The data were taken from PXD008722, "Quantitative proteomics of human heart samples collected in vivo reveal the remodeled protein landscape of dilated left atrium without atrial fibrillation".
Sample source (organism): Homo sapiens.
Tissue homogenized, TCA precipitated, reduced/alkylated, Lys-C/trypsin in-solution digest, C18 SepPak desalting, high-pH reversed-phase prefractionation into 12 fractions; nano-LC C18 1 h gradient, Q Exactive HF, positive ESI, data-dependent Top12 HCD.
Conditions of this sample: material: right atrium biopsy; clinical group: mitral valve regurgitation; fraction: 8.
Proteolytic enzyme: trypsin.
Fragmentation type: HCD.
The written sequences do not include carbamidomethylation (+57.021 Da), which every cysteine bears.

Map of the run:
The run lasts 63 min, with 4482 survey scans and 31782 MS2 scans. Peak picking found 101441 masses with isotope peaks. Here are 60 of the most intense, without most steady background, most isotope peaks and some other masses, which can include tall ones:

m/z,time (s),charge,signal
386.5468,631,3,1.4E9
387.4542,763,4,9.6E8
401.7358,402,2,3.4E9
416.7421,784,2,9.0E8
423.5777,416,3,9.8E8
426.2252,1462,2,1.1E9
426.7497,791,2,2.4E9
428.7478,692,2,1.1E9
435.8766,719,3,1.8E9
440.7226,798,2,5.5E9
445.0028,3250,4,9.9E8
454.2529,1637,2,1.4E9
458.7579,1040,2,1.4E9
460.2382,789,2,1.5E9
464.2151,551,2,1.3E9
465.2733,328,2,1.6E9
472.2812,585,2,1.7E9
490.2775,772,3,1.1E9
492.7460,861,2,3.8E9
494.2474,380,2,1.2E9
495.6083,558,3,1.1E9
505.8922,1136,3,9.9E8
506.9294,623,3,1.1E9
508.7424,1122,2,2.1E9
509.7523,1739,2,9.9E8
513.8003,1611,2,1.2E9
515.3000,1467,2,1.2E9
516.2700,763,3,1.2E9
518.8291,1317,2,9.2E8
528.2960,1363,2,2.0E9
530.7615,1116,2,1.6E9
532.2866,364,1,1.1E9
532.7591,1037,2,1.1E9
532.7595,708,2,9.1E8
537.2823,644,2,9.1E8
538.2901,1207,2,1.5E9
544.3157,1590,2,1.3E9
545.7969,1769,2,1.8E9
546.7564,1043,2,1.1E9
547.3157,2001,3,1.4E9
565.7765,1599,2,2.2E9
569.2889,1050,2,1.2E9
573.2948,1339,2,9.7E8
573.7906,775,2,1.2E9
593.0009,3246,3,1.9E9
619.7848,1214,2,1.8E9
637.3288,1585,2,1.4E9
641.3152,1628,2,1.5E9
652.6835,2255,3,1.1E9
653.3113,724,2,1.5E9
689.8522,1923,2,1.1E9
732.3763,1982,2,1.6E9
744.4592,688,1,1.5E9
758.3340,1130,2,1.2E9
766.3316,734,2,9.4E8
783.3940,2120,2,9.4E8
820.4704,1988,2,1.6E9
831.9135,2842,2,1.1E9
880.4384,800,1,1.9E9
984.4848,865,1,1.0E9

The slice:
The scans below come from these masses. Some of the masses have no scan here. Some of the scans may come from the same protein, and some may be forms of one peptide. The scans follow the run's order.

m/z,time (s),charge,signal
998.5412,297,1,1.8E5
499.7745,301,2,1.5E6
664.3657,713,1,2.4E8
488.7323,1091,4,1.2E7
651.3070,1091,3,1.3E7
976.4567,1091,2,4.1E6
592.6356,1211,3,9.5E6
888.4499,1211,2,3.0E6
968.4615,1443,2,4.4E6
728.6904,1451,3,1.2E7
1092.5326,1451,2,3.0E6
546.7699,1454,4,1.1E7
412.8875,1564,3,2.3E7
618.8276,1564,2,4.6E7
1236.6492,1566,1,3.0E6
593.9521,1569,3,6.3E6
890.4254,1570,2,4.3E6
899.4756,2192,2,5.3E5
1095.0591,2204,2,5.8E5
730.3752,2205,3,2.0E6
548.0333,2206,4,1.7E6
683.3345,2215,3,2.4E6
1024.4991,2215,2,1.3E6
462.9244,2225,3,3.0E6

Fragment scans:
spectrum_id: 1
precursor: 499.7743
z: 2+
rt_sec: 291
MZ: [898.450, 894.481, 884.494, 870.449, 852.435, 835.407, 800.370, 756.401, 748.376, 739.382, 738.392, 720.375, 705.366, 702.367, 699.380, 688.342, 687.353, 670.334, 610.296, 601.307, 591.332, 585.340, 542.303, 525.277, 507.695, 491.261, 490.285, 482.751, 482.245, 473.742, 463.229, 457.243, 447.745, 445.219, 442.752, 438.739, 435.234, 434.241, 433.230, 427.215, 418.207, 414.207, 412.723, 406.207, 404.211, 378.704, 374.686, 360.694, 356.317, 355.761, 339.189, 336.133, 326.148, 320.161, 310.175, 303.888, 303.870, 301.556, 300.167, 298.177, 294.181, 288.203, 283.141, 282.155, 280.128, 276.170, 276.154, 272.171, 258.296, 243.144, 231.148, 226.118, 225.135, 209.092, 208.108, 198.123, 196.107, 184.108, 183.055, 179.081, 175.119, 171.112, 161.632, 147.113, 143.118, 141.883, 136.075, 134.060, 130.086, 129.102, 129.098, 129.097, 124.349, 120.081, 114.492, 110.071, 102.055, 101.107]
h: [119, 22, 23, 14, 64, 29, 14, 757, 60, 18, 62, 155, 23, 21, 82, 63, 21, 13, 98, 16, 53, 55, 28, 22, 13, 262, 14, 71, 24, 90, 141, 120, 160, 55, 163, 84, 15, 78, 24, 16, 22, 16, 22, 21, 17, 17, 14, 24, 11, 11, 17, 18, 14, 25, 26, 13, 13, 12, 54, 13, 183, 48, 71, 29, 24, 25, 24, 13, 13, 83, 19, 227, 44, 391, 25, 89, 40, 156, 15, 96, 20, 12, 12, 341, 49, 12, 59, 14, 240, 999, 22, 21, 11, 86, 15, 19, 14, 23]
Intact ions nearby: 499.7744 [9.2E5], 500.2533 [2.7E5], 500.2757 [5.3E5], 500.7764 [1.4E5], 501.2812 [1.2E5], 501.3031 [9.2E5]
Proposed sequence: NKGNKYFK
Confidence: almost certain
Source protein: Mitochondrial import receptor subunit TOM70 (TOMM70, O94826)
Identified fragments: y1 at 147.113; y2 at 294.181; y3 at 457.243; y4 at 585.340; y5 at 699.380; y6 at 756.401; y6^2 at 378.704; y7 at 884.494; y7^2 at 442.752; b2 at 243.144; b3 at 300.167; b4 at 414.207; b5 at 542.303; b6 at 705.366; b7 at 852.435; y1-H2O at 129.102; y1-NH3 at 130.086; y2-H2O at 276.170; y6-NH3 at 739.382; y7-NH3^2 at 434.241; b2-H2O at 225.135; b2-NH3 at 226.118; b3-H2O at 282.155; b3-NH3 at 283.141; b5-NH3 at 525.277; b6-H2O at 687.353; b6-NH3 at 688.342; b7-NH3 at 835.407; b7-NH3^2 at 418.207; a3 at 272.171; prec-NH3^2 at 491.261; internal NKY at 406.207; internal GNKY at 463.229; imm. K at 101.107; imm. F at 120.081; imm. Y at 136.075

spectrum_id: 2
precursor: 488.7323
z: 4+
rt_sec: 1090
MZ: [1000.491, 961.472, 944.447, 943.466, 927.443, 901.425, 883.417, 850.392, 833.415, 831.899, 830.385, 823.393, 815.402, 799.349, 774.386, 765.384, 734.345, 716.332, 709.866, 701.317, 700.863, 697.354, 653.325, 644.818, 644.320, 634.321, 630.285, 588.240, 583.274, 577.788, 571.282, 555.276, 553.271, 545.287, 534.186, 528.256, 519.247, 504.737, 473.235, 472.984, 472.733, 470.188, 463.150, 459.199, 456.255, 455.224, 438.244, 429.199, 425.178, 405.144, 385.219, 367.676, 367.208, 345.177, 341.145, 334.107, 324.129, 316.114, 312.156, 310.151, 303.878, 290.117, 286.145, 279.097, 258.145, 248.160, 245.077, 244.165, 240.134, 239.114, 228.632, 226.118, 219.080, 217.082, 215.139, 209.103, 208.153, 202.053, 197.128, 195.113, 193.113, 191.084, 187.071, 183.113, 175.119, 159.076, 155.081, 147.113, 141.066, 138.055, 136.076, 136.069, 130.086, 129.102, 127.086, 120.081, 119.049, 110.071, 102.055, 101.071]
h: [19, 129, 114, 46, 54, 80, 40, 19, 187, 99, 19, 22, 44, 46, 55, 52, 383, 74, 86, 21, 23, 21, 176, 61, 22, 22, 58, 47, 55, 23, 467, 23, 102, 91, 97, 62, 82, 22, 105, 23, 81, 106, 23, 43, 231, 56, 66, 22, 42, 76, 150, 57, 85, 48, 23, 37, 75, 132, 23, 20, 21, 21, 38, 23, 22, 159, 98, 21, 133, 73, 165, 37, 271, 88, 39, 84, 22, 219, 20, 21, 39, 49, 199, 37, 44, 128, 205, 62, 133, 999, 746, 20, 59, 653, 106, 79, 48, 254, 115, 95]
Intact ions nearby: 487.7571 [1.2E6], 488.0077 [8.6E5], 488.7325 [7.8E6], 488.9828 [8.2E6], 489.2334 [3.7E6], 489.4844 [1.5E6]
Proposed sequence: AM(ox)ADELSEKQVYDAHTK
Confidence: almost certain
Source protein: Caveolin-1 (CAV1, Q03135)
Identified fragments: y1 at 147.113; y2 at 248.160; y3 at 385.219; y3^2 at 193.113; y4 at 456.255; y4^2 at 228.632; y5 at 571.282; y5^2 at 286.145; y6 at 734.345; y6^2 at 367.676; y7 at 833.415; y8 at 961.472; y9^2 at 545.287; y11^2 at 653.325; y12^2 at 709.866; y13^2 at 774.386; y14^2 at 831.899; b2 at 219.080; b3 at 290.117; b4 at 405.144; b5 at 534.186; y1-H2O at 129.102; y1-NH3 at 130.086; y3-H2O at 367.208; y4-H2O at 438.244; y5-H2O at 553.271; y6-H2O at 716.332; y7-H2O at 815.402; y8-H2O at 943.466; y8-NH3 at 944.447; y11-H2O^2 at 644.320; y11-NH3^2 at 644.818; y12-H2O^2 at 700.863; y13-H2O^2 at 765.384; y14-NH3^2 at 823.393; b2-CH4SO at 155.081; b3-CH4SO at 226.118; b4-CH4SO at 341.145; b5-CH4SO at 470.188; b6-CH4SO at 583.274; b8-CH4SO at 799.349; b9-CH4SO at 927.443; a2 at 191.084; prec-CH4SO^4 at 472.733; internal AD-CO at 159.076; internal AD at 187.071; internal AH at 209.103; internal SE at 217.082; internal HT at 239.114; internal EK-H2O at 240.134; internal DE at 245.077; internal EK at 258.145; internal YD at 279.097; internal AHT at 310.151; internal ADE at 316.114; internal DAH at 324.129; internal M(ox)AD at 334.107; internal SEK at 345.177; internal DAHT at 425.178; internal ADEL at 429.199; internal M(ox)ADE at 463.150; internal SEKQ at 473.235; imm. Q at 101.071; imm. E at 102.055; imm. H at 110.071; imm. Y at 136.076; prec-CH4SO^4 13C at 472.984

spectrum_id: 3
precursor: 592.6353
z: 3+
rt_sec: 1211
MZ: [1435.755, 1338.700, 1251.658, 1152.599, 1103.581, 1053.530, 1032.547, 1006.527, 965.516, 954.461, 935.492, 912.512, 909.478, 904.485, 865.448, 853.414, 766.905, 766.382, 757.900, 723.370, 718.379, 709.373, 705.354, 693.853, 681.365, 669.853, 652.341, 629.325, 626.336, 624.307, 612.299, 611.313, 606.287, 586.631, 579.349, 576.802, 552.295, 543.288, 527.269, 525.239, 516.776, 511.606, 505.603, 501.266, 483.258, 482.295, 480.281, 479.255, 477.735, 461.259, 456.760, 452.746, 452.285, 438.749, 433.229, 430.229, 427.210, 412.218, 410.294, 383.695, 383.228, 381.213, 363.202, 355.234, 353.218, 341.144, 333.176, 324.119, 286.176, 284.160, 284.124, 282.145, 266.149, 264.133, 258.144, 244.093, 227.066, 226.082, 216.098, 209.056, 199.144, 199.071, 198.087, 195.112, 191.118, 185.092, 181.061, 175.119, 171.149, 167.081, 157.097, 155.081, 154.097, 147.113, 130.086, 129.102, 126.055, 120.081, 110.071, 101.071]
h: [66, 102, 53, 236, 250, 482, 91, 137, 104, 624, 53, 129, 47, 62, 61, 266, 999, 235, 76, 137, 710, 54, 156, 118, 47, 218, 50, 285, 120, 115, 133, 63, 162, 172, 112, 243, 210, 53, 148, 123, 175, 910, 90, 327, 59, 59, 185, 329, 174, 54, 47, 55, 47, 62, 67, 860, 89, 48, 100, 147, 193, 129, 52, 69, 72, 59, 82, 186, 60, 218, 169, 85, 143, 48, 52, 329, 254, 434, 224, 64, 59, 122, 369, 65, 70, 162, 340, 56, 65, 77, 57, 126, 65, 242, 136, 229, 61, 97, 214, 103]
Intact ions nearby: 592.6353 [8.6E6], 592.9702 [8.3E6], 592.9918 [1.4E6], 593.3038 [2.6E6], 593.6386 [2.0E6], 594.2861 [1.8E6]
Proposed sequence: QDPPSVVVTSHQAPGEK
Confidence: almost certain
Source protein: Zinc-alpha-2-glycoprotein (AZGP1, P25311)
Identified fragments: y1 at 147.113; y3 at 333.176; y4 at 430.229; y5 at 501.266; y6 at 629.325; y7 at 766.382; y7^2 at 383.695; y8 at 853.414; y8^2 at 427.210; y9 at 954.461; y9^2 at 477.735; y10 at 1053.530; y10^2 at 527.269; y11 at 1152.599; y11^2 at 576.802; y12 at 1251.658; y12^2 at 626.336; y13 at 1338.700; y13^2 at 669.853; y14 at 1435.755; y14^2 at 718.379; y14^3 at 479.255; y15^2 at 766.905; y15^3 at 511.606; b2 at 244.093; b3 at 341.144; b7 at 723.370; y1-H2O at 129.102; y1-NH3 at 130.086; y2-H2O at 258.144; y4-H2O at 412.218; y5-H2O at 483.258; y6-H2O at 611.313; y6-NH3 at 612.299; y14-H2O^2 at 709.373; y15-H2O^2 at 757.900; b2-H2O at 226.082; b2-NH3 at 227.066; b3-NH3 at 324.119; b6-H2O at 606.287; b7-H2O at 705.354; a1 at 101.071; a2 at 216.098; prec-H2O^3 at 586.631; internal PG at 155.081; internal PS-CO at 157.097; internal PS-H2O at 167.081; internal VV-CO at 171.149; internal PS at 185.092; internal PP at 195.112; internal VV at 199.144; internal PPS-H2O at 264.133; internal PSV-H2O at 266.149; internal PPS at 282.145; internal PGE at 284.124; internal PSV at 284.160; internal SVV at 286.176; internal PPSV at 381.213; internal PSVV at 383.228; internal PPSVV at 480.281; internal PSVVV at 482.295; internal PPSVVV at 579.349; imm. H at 110.071

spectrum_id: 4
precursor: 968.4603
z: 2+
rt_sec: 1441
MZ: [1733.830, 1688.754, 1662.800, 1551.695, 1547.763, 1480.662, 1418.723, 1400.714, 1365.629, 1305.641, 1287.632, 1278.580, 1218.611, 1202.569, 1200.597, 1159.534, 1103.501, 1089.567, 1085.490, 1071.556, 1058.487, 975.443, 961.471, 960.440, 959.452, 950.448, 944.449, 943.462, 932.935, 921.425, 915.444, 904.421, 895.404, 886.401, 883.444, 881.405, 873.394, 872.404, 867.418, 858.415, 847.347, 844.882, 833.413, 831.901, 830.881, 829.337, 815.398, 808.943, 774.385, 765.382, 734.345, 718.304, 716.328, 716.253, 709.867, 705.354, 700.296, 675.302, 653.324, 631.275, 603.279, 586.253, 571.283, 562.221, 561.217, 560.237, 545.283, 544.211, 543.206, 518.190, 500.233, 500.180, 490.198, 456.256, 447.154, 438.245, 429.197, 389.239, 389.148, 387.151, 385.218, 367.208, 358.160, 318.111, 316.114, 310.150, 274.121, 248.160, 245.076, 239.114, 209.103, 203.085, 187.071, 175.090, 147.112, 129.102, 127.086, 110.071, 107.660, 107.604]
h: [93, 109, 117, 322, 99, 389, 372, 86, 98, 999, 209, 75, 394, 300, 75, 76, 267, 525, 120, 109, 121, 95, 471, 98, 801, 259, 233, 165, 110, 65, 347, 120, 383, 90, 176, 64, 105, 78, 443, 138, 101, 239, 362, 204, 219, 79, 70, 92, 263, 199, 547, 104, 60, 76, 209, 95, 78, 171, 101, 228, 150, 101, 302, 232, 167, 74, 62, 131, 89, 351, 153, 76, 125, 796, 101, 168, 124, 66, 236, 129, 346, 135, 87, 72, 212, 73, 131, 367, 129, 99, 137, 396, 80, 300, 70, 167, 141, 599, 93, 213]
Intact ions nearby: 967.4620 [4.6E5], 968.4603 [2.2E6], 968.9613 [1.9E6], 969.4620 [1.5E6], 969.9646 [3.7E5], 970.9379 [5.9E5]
Relative to scan 2, this peptide measures about 15.99 Da lighter. Shared peaks include that scan's y6, y7, y8, y9^2, y11^2, y12^2, y13^2 and y14^2. Shifted by that mass: that scan's b2 to 203.085, b3 to 274.121, b4 to 389.148, b5 to 518.190.
Proposed sequence: AMADELSEKQVYDAHTK
Confidence: almost certain
Source protein: Caveolin-1 (CAV1, Q03135)
Identified fragments: y1 at 147.112; y2 at 248.160; y3 at 385.218; y4 at 456.256; y5 at 571.283; y6 at 734.345; y7 at 833.413; y8 at 961.471; y9 at 1089.567; y9^2 at 545.283; y10 at 1218.611; y11 at 1305.641; y11^2 at 653.324; y12 at 1418.723; y12^2 at 709.867; y13 at 1547.763; y13^2 at 774.385; y14 at 1662.800; y14^2 at 831.901; y15 at 1733.830; y15^2 at 867.418; y16^2 at 932.935; b2 at 203.085; b3 at 274.121; b4 at 389.148; b5 at 518.190; b6 at 631.275; b7 at 718.304; b8 at 847.347; b9 at 975.443; b10 at 1103.501; b11 at 1202.569; b12 at 1365.629; b13 at 1480.662; b14 at 1551.695; b15 at 1688.754; b15^2 at 844.882; b16^2 at 895.404; y1-H2O at 129.102; y3-H2O at 367.208; y4-H2O at 438.245; y6-H2O at 716.328; y7-H2O at 815.398; y8-H2O at 943.462; y8-NH3 at 944.449; y9-H2O at 1071.556; y10-H2O at 1200.597; y11-H2O at 1287.632; y12-H2O at 1400.714; y13-H2O^2 at 765.382; y15-H2O^2 at 858.415; b5-H2O at 500.180; b7-H2O at 700.296; b8-H2O at 829.337; b10-H2O at 1085.490; b16-H2O^2 at 886.401; a2 at 175.090; a5 at 490.198; a6 at 603.279; prec-H2O^2 at 959.452; internal AD at 187.071; internal AH at 209.103; internal HT at 239.114; internal DE at 245.076; internal AHT at 310.150; internal ADE at 316.114; internal MAD at 318.111; internal DEL at 358.160; internal ADEL at 429.197; internal MADE at 447.154; imm. H at 110.071

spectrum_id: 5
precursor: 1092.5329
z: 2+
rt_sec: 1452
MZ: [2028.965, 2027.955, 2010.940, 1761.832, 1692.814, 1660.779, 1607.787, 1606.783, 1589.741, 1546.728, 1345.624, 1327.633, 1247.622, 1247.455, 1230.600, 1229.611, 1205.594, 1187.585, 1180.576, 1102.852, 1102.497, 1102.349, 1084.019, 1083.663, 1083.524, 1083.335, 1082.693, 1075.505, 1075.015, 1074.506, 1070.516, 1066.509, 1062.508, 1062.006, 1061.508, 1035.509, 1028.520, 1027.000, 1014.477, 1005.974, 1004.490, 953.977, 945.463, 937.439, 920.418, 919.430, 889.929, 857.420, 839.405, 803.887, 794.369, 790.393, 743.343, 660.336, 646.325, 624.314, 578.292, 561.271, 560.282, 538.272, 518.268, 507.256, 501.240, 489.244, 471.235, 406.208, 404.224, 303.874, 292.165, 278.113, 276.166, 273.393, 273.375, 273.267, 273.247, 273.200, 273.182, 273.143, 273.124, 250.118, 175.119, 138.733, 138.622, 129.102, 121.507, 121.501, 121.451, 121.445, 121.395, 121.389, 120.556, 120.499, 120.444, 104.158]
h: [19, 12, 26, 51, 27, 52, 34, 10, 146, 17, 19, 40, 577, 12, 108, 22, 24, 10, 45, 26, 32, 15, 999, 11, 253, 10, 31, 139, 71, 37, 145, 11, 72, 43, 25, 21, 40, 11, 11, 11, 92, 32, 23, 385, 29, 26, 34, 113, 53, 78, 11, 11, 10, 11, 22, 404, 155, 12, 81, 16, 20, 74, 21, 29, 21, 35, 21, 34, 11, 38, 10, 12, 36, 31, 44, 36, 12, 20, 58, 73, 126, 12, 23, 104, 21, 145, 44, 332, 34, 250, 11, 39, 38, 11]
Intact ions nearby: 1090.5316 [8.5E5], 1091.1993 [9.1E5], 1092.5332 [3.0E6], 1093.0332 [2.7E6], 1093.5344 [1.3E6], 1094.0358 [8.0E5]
Proposed sequence: NYKTAPFDSRFPNQNQTR
Confidence: almost certain
Source protein: Cytochrome c oxidase subunit 6B1 (COX6B1, P14854)
Identified fragments: y1 at 175.119; y2 at 276.166; y3 at 404.224; y4 at 518.268; y5 at 646.325; y7 at 857.420; y8 at 1004.490; y10 at 1247.622; y10^2 at 624.314; y13 at 1606.783; y13^2 at 803.887; y14^2 at 839.405; y15^2 at 889.929; y16^2 at 953.977; y17^2 at 1035.509; b2 at 278.113; b3 at 406.208; b4 at 507.256; b5 at 578.292; b8 at 937.439; b10 at 1180.576; b11 at 1327.633; y4-NH3 at 501.240; y6-NH3 at 743.343; y10-H2O at 1229.611; y10-NH3 at 1230.600; y11-NH3 at 1345.624; y13-NH3 at 1589.741; y14-NH3 at 1660.779; y15-NH3 at 1761.832; y16-NH3^2 at 945.463; y17-NH3^2 at 1027.000; b4-H2O at 489.244; b5-H2O at 560.282; b5-NH3 at 561.271; b8-H2O at 919.430; b8-NH3 at 920.418; a2 at 250.118; prec-H2O^2 at 1083.524; prec-NH3^2 at 1084.019; internal YK at 292.165

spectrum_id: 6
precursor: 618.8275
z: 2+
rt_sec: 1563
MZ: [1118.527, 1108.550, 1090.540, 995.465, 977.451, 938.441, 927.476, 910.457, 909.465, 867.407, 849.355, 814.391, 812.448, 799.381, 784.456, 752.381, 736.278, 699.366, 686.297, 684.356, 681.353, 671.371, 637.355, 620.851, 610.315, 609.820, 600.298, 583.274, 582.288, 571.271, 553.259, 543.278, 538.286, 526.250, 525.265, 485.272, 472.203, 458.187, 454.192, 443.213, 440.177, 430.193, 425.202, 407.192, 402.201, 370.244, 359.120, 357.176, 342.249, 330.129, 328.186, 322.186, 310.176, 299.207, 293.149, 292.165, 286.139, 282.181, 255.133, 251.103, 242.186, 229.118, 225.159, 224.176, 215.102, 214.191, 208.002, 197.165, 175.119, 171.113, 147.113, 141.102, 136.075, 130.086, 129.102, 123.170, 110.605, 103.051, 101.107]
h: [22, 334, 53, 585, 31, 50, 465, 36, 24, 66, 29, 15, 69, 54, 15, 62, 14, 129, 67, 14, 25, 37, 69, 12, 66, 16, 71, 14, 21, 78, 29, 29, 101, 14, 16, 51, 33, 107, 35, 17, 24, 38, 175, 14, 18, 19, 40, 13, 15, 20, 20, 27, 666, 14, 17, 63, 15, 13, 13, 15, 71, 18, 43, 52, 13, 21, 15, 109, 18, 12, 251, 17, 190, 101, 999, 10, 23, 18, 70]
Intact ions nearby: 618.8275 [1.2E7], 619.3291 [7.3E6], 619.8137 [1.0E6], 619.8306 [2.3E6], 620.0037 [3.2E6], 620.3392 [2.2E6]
Proposed sequence: KLGADDVIDYK
Confidence: almost certain
Source protein: NAD(P)H oxidoreductase RTN4IP1, mitochondrial (RTN4IP1, Q8WWV3)
Identified fragments: y1 at 147.113; y2 at 310.176; y3 at 425.202; y4 at 538.286; y5 at 637.355; y6 at 752.381; y7 at 867.407; y8 at 938.441; y9 at 995.465; y10 at 1108.550; b2 at 242.186; b3 at 299.207; b4 at 370.244; b5 at 485.272; b6 at 600.298; b7 at 699.366; b8 at 812.448; b9 at 927.476; b10 at 1090.540; y1-H2O at 129.102; y1-NH3 at 130.086; y2-H2O at 292.165; y2-NH3 at 293.149; y3-H2O at 407.192; y9-H2O at 977.451; b2-H2O at 224.176; b2-NH3 at 225.159; b3-NH3 at 282.181; b6-H2O at 582.288; b6-NH3 at 583.274; b7-H2O at 681.353; b9-H2O at 909.465; b9-NH3 at 910.457; a1 at 101.107; a2 at 214.191; a4 at 342.249; a7 at 671.371; a8 at 784.456; prec-H2O^2 at 609.820; prec-NH3^2 at 610.315; internal LG at 171.113; internal DV at 215.102; internal ID at 229.118; internal DVI at 328.186; internal DDV at 330.129; internal LGAD at 357.176; internal GADD at 359.120; internal DDVI at 443.213; imm. Y at 136.075

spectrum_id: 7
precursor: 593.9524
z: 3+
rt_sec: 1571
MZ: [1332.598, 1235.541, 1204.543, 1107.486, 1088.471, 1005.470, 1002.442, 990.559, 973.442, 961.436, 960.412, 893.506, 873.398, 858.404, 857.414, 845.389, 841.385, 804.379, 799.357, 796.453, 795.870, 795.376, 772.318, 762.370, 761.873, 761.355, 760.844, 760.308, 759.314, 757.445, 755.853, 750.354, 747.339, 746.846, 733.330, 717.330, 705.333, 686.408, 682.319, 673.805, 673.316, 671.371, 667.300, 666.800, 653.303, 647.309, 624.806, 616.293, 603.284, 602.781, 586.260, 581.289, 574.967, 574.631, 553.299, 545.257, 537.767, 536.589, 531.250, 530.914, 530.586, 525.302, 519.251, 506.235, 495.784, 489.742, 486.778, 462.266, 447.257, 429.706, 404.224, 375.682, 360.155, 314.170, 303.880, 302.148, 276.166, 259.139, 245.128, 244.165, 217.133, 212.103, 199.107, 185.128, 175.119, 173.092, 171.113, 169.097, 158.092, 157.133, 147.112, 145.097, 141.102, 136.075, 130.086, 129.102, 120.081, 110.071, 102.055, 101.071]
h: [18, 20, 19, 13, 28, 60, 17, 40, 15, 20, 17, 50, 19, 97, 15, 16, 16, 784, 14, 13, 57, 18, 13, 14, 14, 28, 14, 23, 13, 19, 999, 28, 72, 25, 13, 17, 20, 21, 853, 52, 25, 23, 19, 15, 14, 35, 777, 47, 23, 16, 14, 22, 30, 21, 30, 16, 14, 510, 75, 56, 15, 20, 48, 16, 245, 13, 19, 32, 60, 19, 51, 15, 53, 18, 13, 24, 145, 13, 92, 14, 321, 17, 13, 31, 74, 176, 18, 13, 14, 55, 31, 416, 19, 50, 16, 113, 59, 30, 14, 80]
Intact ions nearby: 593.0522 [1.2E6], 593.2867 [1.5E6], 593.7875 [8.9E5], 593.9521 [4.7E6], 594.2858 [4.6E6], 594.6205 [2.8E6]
Compared with scan 5, the neutral mass is about 404.22 Da lighter. Recurring here: that scan's y1, y2 and y3.
Proposed sequence: TAPFDSRFPNQN(deam)QTR
Confidence: highly likely
Source protein: Cytochrome c oxidase subunit 6B1 (COX6B1, P14854)
Identified fragments: y1 at 175.119; y2 at 276.166; y3 at 404.224; y4 at 519.251; y5 at 647.309; y6 at 761.355; y7 at 858.404; y7^2 at 429.706; y8 at 1005.470; y9^2 at 581.289; y10^2 at 624.806; y11^2 at 682.319; y12^2 at 755.853; y13^2 at 804.379; y13^3 at 536.589; b2 at 173.092; y1-NH3 at 158.092; y2-NH3 at 259.139; y7-NH3 at 841.385; y10-NH3^2 at 616.293; y11-H2O^2 at 673.316; y11-NH3^2 at 673.805; y12-H2O^2 at 746.846; y12-NH3^2 at 747.339; y13-H2O^2 at 795.376; y13-NH3^2 at 795.870; a2 at 145.097; internal AP-CO at 141.102; internal AP at 169.097; internal PN at 212.103; internal PF-CO at 217.133; internal PF at 245.128; internal PFD at 360.155; internal FDSR at 506.235; internal PFDSR at 603.284; internal PFDSRF at 750.354; imm. Q at 101.071; imm. F at 120.081

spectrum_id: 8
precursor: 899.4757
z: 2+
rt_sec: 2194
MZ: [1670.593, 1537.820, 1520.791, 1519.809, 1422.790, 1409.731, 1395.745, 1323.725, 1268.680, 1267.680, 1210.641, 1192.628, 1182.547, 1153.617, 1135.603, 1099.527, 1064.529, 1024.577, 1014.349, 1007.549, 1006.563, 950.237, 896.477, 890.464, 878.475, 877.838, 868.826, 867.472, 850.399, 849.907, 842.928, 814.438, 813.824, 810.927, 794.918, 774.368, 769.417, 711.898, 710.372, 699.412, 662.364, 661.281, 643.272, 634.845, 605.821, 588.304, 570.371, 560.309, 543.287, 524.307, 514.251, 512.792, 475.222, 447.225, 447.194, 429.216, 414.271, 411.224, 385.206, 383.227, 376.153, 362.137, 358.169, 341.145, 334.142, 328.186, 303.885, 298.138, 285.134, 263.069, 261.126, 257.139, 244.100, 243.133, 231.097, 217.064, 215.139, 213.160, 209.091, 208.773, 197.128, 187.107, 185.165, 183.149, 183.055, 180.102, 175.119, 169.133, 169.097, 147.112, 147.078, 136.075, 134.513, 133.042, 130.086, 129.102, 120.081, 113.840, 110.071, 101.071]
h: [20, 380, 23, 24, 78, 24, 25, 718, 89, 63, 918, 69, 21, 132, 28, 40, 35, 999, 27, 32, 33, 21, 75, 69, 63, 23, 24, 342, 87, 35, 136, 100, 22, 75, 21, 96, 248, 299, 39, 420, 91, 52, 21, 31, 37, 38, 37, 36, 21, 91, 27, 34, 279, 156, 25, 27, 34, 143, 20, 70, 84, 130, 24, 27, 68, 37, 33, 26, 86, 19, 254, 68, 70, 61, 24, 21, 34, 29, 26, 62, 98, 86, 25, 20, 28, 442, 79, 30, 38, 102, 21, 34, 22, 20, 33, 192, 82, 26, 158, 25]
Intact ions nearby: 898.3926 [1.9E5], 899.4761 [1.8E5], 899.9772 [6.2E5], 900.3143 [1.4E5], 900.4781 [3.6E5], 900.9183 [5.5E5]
Proposed sequence: IM(ox)N(deam)VIGEPIDERGPIK
Confidence: almost certain
Source protein: ATP synthase F(1) complex subunit beta, mitochondrial (ATP5F1B, P06576)
Identified fragments: y1 at 147.112; y4 at 414.271; y5 at 570.371; y6 at 699.412; y7 at 814.438; y9 at 1024.577; y9^2 at 512.792; y10 at 1153.617; y11 at 1210.641; y11^2 at 605.821; y12 at 1323.725; y12^2 at 662.364; y13 at 1422.790; y13^2 at 711.898; y14 at 1537.820; y14^2 at 769.417; y15^2 at 842.928; b2 at 261.126; b3 at 376.153; b4 at 475.222; b5 at 588.304; b7 at 774.368; b10 at 1099.527; y1-H2O at 129.102; y1-NH3 at 130.086; y9-H2O at 1006.563; y9-NH3 at 1007.549; y10-H2O at 1135.603; y11-H2O at 1192.628; y14-H2O at 1519.809; y14-NH3 at 1520.791; y15-CH4SO^2 at 810.927; b2-CH4SO at 197.128; b4-CH4SO at 411.224; b5-CH4SO at 524.307; b7-CH4SO at 710.372; a4 at 447.225; a5 at 560.309; prec-CH4SO^2 at 867.472; prec-H2O^2 at 890.464; internal VI-CO at 185.165; internal VI at 213.160; internal M(ox)N(deam) at 263.069; internal N(deam)VI at 328.186; internal M(ox)N(deam)V at 362.137; internal N(deam)VIG at 385.206

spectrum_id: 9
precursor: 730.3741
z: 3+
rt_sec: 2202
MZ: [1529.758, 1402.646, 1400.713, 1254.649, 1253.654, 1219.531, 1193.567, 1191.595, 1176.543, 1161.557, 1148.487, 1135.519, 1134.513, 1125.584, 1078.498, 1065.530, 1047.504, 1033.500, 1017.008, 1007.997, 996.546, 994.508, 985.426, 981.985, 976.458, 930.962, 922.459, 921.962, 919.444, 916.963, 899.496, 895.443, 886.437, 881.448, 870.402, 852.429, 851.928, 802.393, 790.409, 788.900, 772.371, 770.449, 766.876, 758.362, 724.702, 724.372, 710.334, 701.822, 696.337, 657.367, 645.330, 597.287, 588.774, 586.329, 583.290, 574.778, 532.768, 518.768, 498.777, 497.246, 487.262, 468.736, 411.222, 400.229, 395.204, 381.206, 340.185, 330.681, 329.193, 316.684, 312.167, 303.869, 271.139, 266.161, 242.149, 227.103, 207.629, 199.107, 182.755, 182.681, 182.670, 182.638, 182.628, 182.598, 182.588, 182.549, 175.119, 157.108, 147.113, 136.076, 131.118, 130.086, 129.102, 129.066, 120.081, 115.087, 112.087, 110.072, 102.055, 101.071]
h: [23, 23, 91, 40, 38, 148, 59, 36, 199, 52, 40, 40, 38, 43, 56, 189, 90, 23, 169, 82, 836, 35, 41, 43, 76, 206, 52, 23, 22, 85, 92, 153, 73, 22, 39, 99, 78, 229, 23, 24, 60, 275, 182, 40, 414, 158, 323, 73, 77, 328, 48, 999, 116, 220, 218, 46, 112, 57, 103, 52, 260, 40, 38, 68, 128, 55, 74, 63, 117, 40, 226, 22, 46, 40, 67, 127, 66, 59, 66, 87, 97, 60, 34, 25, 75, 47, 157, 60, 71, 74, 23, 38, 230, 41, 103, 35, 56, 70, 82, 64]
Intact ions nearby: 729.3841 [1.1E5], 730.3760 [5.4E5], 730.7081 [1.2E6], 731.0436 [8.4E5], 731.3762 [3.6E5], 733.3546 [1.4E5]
Proposed sequence: RAFREEFGAEPELAVSAPGR
Confidence: almost certain
Source protein: Galactokinase (GALK1, P51570)
Identified fragments: y1 at 175.119; y3 at 329.193; y4 at 400.229; y5 at 487.262; y6 at 586.329; y7 at 657.367; y8 at 770.449; y9 at 899.496; y10 at 996.546; y10^2 at 498.777; y11 at 1125.584; y13 at 1253.654; y14 at 1400.713; y15 at 1529.758; y19^2 at 1017.008; b4^2 at 266.161; b5^2 at 330.681; b6^2 at 395.204; b7^2 at 468.736; b8^2 at 497.246; b9^2 at 532.768; b10 at 1193.567; b10^2 at 597.287; b12^2 at 710.334; b13^2 at 766.876; b14^2 at 802.393; b15^2 at 851.928; b16^2 at 895.443; b17^2 at 930.962; b19^2 at 1007.997; y1-H2O at 157.108; y3-NH3 at 312.167; b6-NH3 at 772.371; b7-NH3 at 919.444; b8-NH3 at 976.458; b9-NH3 at 1047.504; b10-NH3 at 1176.543; b10-NH3^2 at 588.774; b12-NH3 at 1402.646; b12-NH3^2 at 701.822; b13-NH3^2 at 758.362; b16-H2O^2 at 886.437; b17-H2O^2 at 921.962; b17-NH3^2 at 922.459; prec-H2O^3 at 724.372; prec-NH3^3 at 724.702; internal GA-CO at 101.071; internal GA at 129.066; internal EP-CO at 199.107; internal EP at 227.103; internal PEL at 340.185; internal PELA at 411.222; imm. E at 102.055; imm. R-NH3 at 112.087; imm. F at 120.081; b15^2 13C at 852.429; y13 13C at 1254.649

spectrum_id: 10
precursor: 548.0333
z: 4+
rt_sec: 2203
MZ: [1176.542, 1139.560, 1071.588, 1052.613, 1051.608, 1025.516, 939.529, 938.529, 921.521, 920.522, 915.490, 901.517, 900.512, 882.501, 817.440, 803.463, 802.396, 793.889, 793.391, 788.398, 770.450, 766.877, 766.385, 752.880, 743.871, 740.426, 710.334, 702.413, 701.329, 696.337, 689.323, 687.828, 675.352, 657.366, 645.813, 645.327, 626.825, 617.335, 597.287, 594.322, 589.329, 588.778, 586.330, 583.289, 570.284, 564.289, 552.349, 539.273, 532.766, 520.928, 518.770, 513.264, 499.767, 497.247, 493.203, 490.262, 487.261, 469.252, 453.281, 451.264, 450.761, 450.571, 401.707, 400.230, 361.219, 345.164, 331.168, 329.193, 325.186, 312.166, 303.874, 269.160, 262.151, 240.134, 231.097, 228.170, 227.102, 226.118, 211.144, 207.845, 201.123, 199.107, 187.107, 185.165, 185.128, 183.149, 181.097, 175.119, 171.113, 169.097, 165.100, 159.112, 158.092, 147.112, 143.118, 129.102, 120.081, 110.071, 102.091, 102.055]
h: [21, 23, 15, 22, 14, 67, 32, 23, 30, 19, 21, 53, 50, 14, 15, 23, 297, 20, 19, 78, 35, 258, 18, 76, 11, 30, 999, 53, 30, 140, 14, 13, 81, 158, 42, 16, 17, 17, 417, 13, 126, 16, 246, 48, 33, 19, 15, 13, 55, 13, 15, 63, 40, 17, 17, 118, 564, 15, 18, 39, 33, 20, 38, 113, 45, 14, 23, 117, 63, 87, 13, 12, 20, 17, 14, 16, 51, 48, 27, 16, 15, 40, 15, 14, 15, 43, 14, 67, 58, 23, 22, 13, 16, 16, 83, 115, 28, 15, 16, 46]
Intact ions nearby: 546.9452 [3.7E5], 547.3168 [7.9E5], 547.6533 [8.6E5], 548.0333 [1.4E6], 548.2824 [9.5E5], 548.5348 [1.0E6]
Same neutral mass as scan 9, at another charge and at about the same time. The peaks in common include that scan's b14^2, y1, y3, y4, y5, y6, y7 and y8.
Proposed sequence: RAFREEFGAEPELAVSAPGR
Confidence: almost certain
Source protein: Galactokinase (GALK1, P51570)
Identified fragments: y1 at 175.119; y3 at 329.193; y3^2 at 165.100; y4 at 400.230; y5 at 487.261; y6 at 586.330; y7 at 657.366; y8 at 770.450; b8^2 at 497.247; b9^2 at 532.766; b10^2 at 597.287; b11^2 at 645.813; b12^2 at 710.334; b13^2 at 766.877; b14^2 at 802.396; y1-NH3 at 158.092; y3-NH3 at 312.166; y5-H2O at 469.252; y10-NH3^2 at 490.262; b10-NH3 at 1176.542; b10-NH3^2 at 588.778; b12-H2O^2 at 701.329; b14-H2O^2 at 793.391; b14-NH3^2 at 793.889; internal AV-CO at 143.118; internal VS-CO at 159.112; internal AP at 169.097; internal AV at 171.113; internal LA at 185.128; internal VS at 187.107; internal EP-CO at 199.107; internal APG at 226.118; internal EP at 227.102; imm. E at 102.055; imm. F at 120.081
Probable co-eluting peptide: KVPQVSTPTLVEVSR, 3+, precursor 547.32. Ions: b2 at 228.170; y2 at 262.151; y3 at 361.219; b4 at 453.281; b5 at 552.349; y5 at 589.329; y6 at 702.413; b7 at 740.426; y7 at 803.463; y8 at 900.512; b9 at 938.529; b10 at 1051.608

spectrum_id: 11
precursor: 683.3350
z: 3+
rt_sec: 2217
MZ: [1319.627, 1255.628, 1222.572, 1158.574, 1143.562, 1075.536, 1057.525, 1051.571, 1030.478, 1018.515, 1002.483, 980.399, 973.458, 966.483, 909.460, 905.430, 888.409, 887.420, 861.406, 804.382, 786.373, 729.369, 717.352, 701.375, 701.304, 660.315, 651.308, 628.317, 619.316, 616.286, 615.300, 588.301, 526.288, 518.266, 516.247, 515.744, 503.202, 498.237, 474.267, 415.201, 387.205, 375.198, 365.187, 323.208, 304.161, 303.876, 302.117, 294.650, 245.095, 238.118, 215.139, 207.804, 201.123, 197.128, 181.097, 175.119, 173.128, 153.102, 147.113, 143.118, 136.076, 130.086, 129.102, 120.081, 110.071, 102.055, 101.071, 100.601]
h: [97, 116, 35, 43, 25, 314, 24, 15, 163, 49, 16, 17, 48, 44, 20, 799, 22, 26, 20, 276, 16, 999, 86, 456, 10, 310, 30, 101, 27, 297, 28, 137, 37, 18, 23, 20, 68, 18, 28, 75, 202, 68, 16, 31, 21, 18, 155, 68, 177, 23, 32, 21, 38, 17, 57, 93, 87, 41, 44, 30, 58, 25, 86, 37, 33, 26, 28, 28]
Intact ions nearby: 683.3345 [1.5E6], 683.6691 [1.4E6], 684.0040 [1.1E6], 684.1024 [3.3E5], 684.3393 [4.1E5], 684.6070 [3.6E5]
Proposed sequence: ARDCLIPM(ox)GITSENVAER
Confidence: almost certain
Source protein: 3-ketoacyl-CoA thiolase, peroxisomal (ACAA1, P09110)
Identified fragments: y1 at 175.119; y2 at 304.161; y3 at 375.198; y4 at 474.267; y6 at 717.352; y7 at 804.382; y8 at 905.430; y9 at 1018.515; y10 at 1075.536; y11 at 1222.572; y12 at 1319.627; y12^2 at 660.315; b4 at 503.202; b5 at 616.286; b6 at 729.369; b6^2 at 365.187; b8 at 973.458; b9 at 1030.478; b9^2 at 515.744; b10 at 1143.562; y7-H2O at 786.373; y8-H2O at 887.420; y8-NH3 at 888.409; y10-H2O at 1057.525; y11-CH4SO at 1158.574; y12-CH4SO at 1255.628; y12-CH4SO^2 at 628.317; y12-H2O^2 at 651.308; b8-CH4SO at 909.460; b9-CH4SO at 966.483; a6 at 701.375; a9 at 1002.483; internal IT-H2O at 197.128; internal IT at 215.139; internal PM(ox) at 245.095; internal PM(ox)G at 302.117; internal CLI at 387.205; internal IPM(ox)G at 415.201; internal PM(ox)GIT at 516.247; imm. E at 102.055

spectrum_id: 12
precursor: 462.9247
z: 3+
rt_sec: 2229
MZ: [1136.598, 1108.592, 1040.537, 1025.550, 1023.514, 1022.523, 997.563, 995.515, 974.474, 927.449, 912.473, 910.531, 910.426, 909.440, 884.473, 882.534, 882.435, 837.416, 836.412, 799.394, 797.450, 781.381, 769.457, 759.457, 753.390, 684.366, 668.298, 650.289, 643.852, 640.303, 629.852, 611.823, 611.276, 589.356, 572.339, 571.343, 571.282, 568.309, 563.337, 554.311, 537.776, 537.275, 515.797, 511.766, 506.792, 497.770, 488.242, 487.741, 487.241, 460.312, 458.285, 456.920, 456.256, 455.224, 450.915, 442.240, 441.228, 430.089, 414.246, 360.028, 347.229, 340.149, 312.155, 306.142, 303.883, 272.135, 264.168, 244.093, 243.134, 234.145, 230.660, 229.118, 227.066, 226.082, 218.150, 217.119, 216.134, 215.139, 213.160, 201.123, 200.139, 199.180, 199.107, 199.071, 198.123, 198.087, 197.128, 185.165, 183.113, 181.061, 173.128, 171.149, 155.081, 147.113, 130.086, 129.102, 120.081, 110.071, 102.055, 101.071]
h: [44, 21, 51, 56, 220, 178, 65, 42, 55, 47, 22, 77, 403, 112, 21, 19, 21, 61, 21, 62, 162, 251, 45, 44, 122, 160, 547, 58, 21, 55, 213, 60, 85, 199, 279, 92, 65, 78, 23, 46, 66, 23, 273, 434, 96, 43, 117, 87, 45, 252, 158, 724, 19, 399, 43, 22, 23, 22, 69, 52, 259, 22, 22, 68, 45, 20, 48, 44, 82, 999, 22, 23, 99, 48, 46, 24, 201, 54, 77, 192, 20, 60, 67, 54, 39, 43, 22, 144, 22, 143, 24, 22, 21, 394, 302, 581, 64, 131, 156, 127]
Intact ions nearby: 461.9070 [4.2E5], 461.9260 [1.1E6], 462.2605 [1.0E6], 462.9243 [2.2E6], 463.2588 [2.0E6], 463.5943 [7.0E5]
Proposed sequence: QDLDRGLELISK
Confidence: almost certain
Source protein: Mitochondrial import receptor subunit TOM70 (TOMM70, O94826)
Identified fragments: y1 at 147.113; y2 at 234.145; y3 at 347.229; y4 at 460.312; y4^2 at 230.660; y5 at 589.356; y7 at 759.457; y8^2 at 458.285; y9^2 at 515.797; y10^2 at 572.339; y11^2 at 629.852; b2 at 244.093; b8 at 927.449; b9 at 1040.537; y1-H2O at 129.102; y1-NH3 at 130.086; y2-H2O at 216.134; y2-NH3 at 217.119; y5-H2O at 571.343; y9-H2O^2 at 506.792; y10-H2O^2 at 563.337; b2-H2O at 226.082; b2-NH3 at 227.066; b3-NH3 at 340.149; b5-NH3 at 611.276; b5-NH3^2 at 306.142; b6-NH3 at 668.298; b7-NH3 at 781.381; b8-H2O at 909.440; b8-NH3 at 910.426; b8-H2O^2 at 455.224; b9-H2O at 1022.523; b9-NH3 at 1023.514; b9-H2O^2 at 511.766; b10-NH3 at 1136.598; b10-H2O^2 at 568.309; b11-H2O^2 at 611.823; a1 at 101.071; prec-H2O^3 at 456.920; internal IS-CO at 173.128; internal IS-H2O at 183.113; internal IS at 201.123; internal LE-CO at 215.139; internal DL at 229.118; internal LE at 243.134; internal DR at 272.135; internal LDRG at 442.240; internal RGLE at 456.256; imm. E at 102.055

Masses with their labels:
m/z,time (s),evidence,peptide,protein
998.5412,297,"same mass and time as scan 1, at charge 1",NKGNKYFK,TOMM70
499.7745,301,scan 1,NKGNKYFK,TOMM70
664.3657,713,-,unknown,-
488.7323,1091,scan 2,AM(ox)ADELSEKQVYDAHTK,CAV1
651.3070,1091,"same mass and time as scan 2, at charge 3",AM(ox)ADELSEKQVYDAHTK,CAV1
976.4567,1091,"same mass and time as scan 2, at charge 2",AM(ox)ADELSEKQVYDAHTK,CAV1
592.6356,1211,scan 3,QDPPSVVVTSHQAPGEK,AZGP1
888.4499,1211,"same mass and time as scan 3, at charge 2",QDPPSVVVTSHQAPGEK,AZGP1
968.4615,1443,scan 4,AMADELSEKQVYDAHTK,CAV1
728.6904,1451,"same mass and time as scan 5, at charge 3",NYKTAPFDSRFPNQNQTR,COX6B1
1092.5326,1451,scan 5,NYKTAPFDSRFPNQNQTR,COX6B1
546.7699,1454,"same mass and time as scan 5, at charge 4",NYKTAPFDSRFPNQNQTR,COX6B1
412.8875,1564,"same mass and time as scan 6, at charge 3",KLGADDVIDYK,RTN4IP1
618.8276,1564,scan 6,KLGADDVIDYK,RTN4IP1
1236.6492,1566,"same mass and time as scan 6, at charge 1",KLGADDVIDYK,RTN4IP1
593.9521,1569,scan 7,TAPFDSRFPNQN(deam)QTR,COX6B1
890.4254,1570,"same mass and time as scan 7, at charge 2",TAPFDSRFPNQN(deam)QTR,COX6B1
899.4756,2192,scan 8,IM(ox)N(deam)VIGEPIDERGPIK,ATP5F1B
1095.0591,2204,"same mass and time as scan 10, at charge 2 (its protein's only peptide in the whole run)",RAFREEFGAEPELAVSAPGR,GALK1 (rests on one peptide)
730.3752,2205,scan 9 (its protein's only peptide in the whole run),RAFREEFGAEPELAVSAPGR,GALK1 (rests on one peptide)
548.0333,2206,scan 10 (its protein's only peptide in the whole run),RAFREEFGAEPELAVSAPGR,GALK1 (rests on one peptide)
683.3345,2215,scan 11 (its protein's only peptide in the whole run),ARDCLIPM(ox)GITSENVAER,ACAA1 (rests on one peptide)
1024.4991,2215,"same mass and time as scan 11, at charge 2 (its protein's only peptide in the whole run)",ARDCLIPM(ox)GITSENVAER,ACAA1 (rests on one peptide)
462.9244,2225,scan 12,QDLDRGLELISK,TOMM70

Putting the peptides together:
- Scans 1 and 12: 2 peptides of Mitochondrial import receptor subunit TOM70 (TOMM70, O94826). These scans cover residues 119-126 and 525-536 of its 608 residues.
- Scans 5 and 7: 2 peptides of Cytochrome c oxidase subunit 6B1 (COX6B1, P14854). These scans cover residues 11-28 of its 86 residues.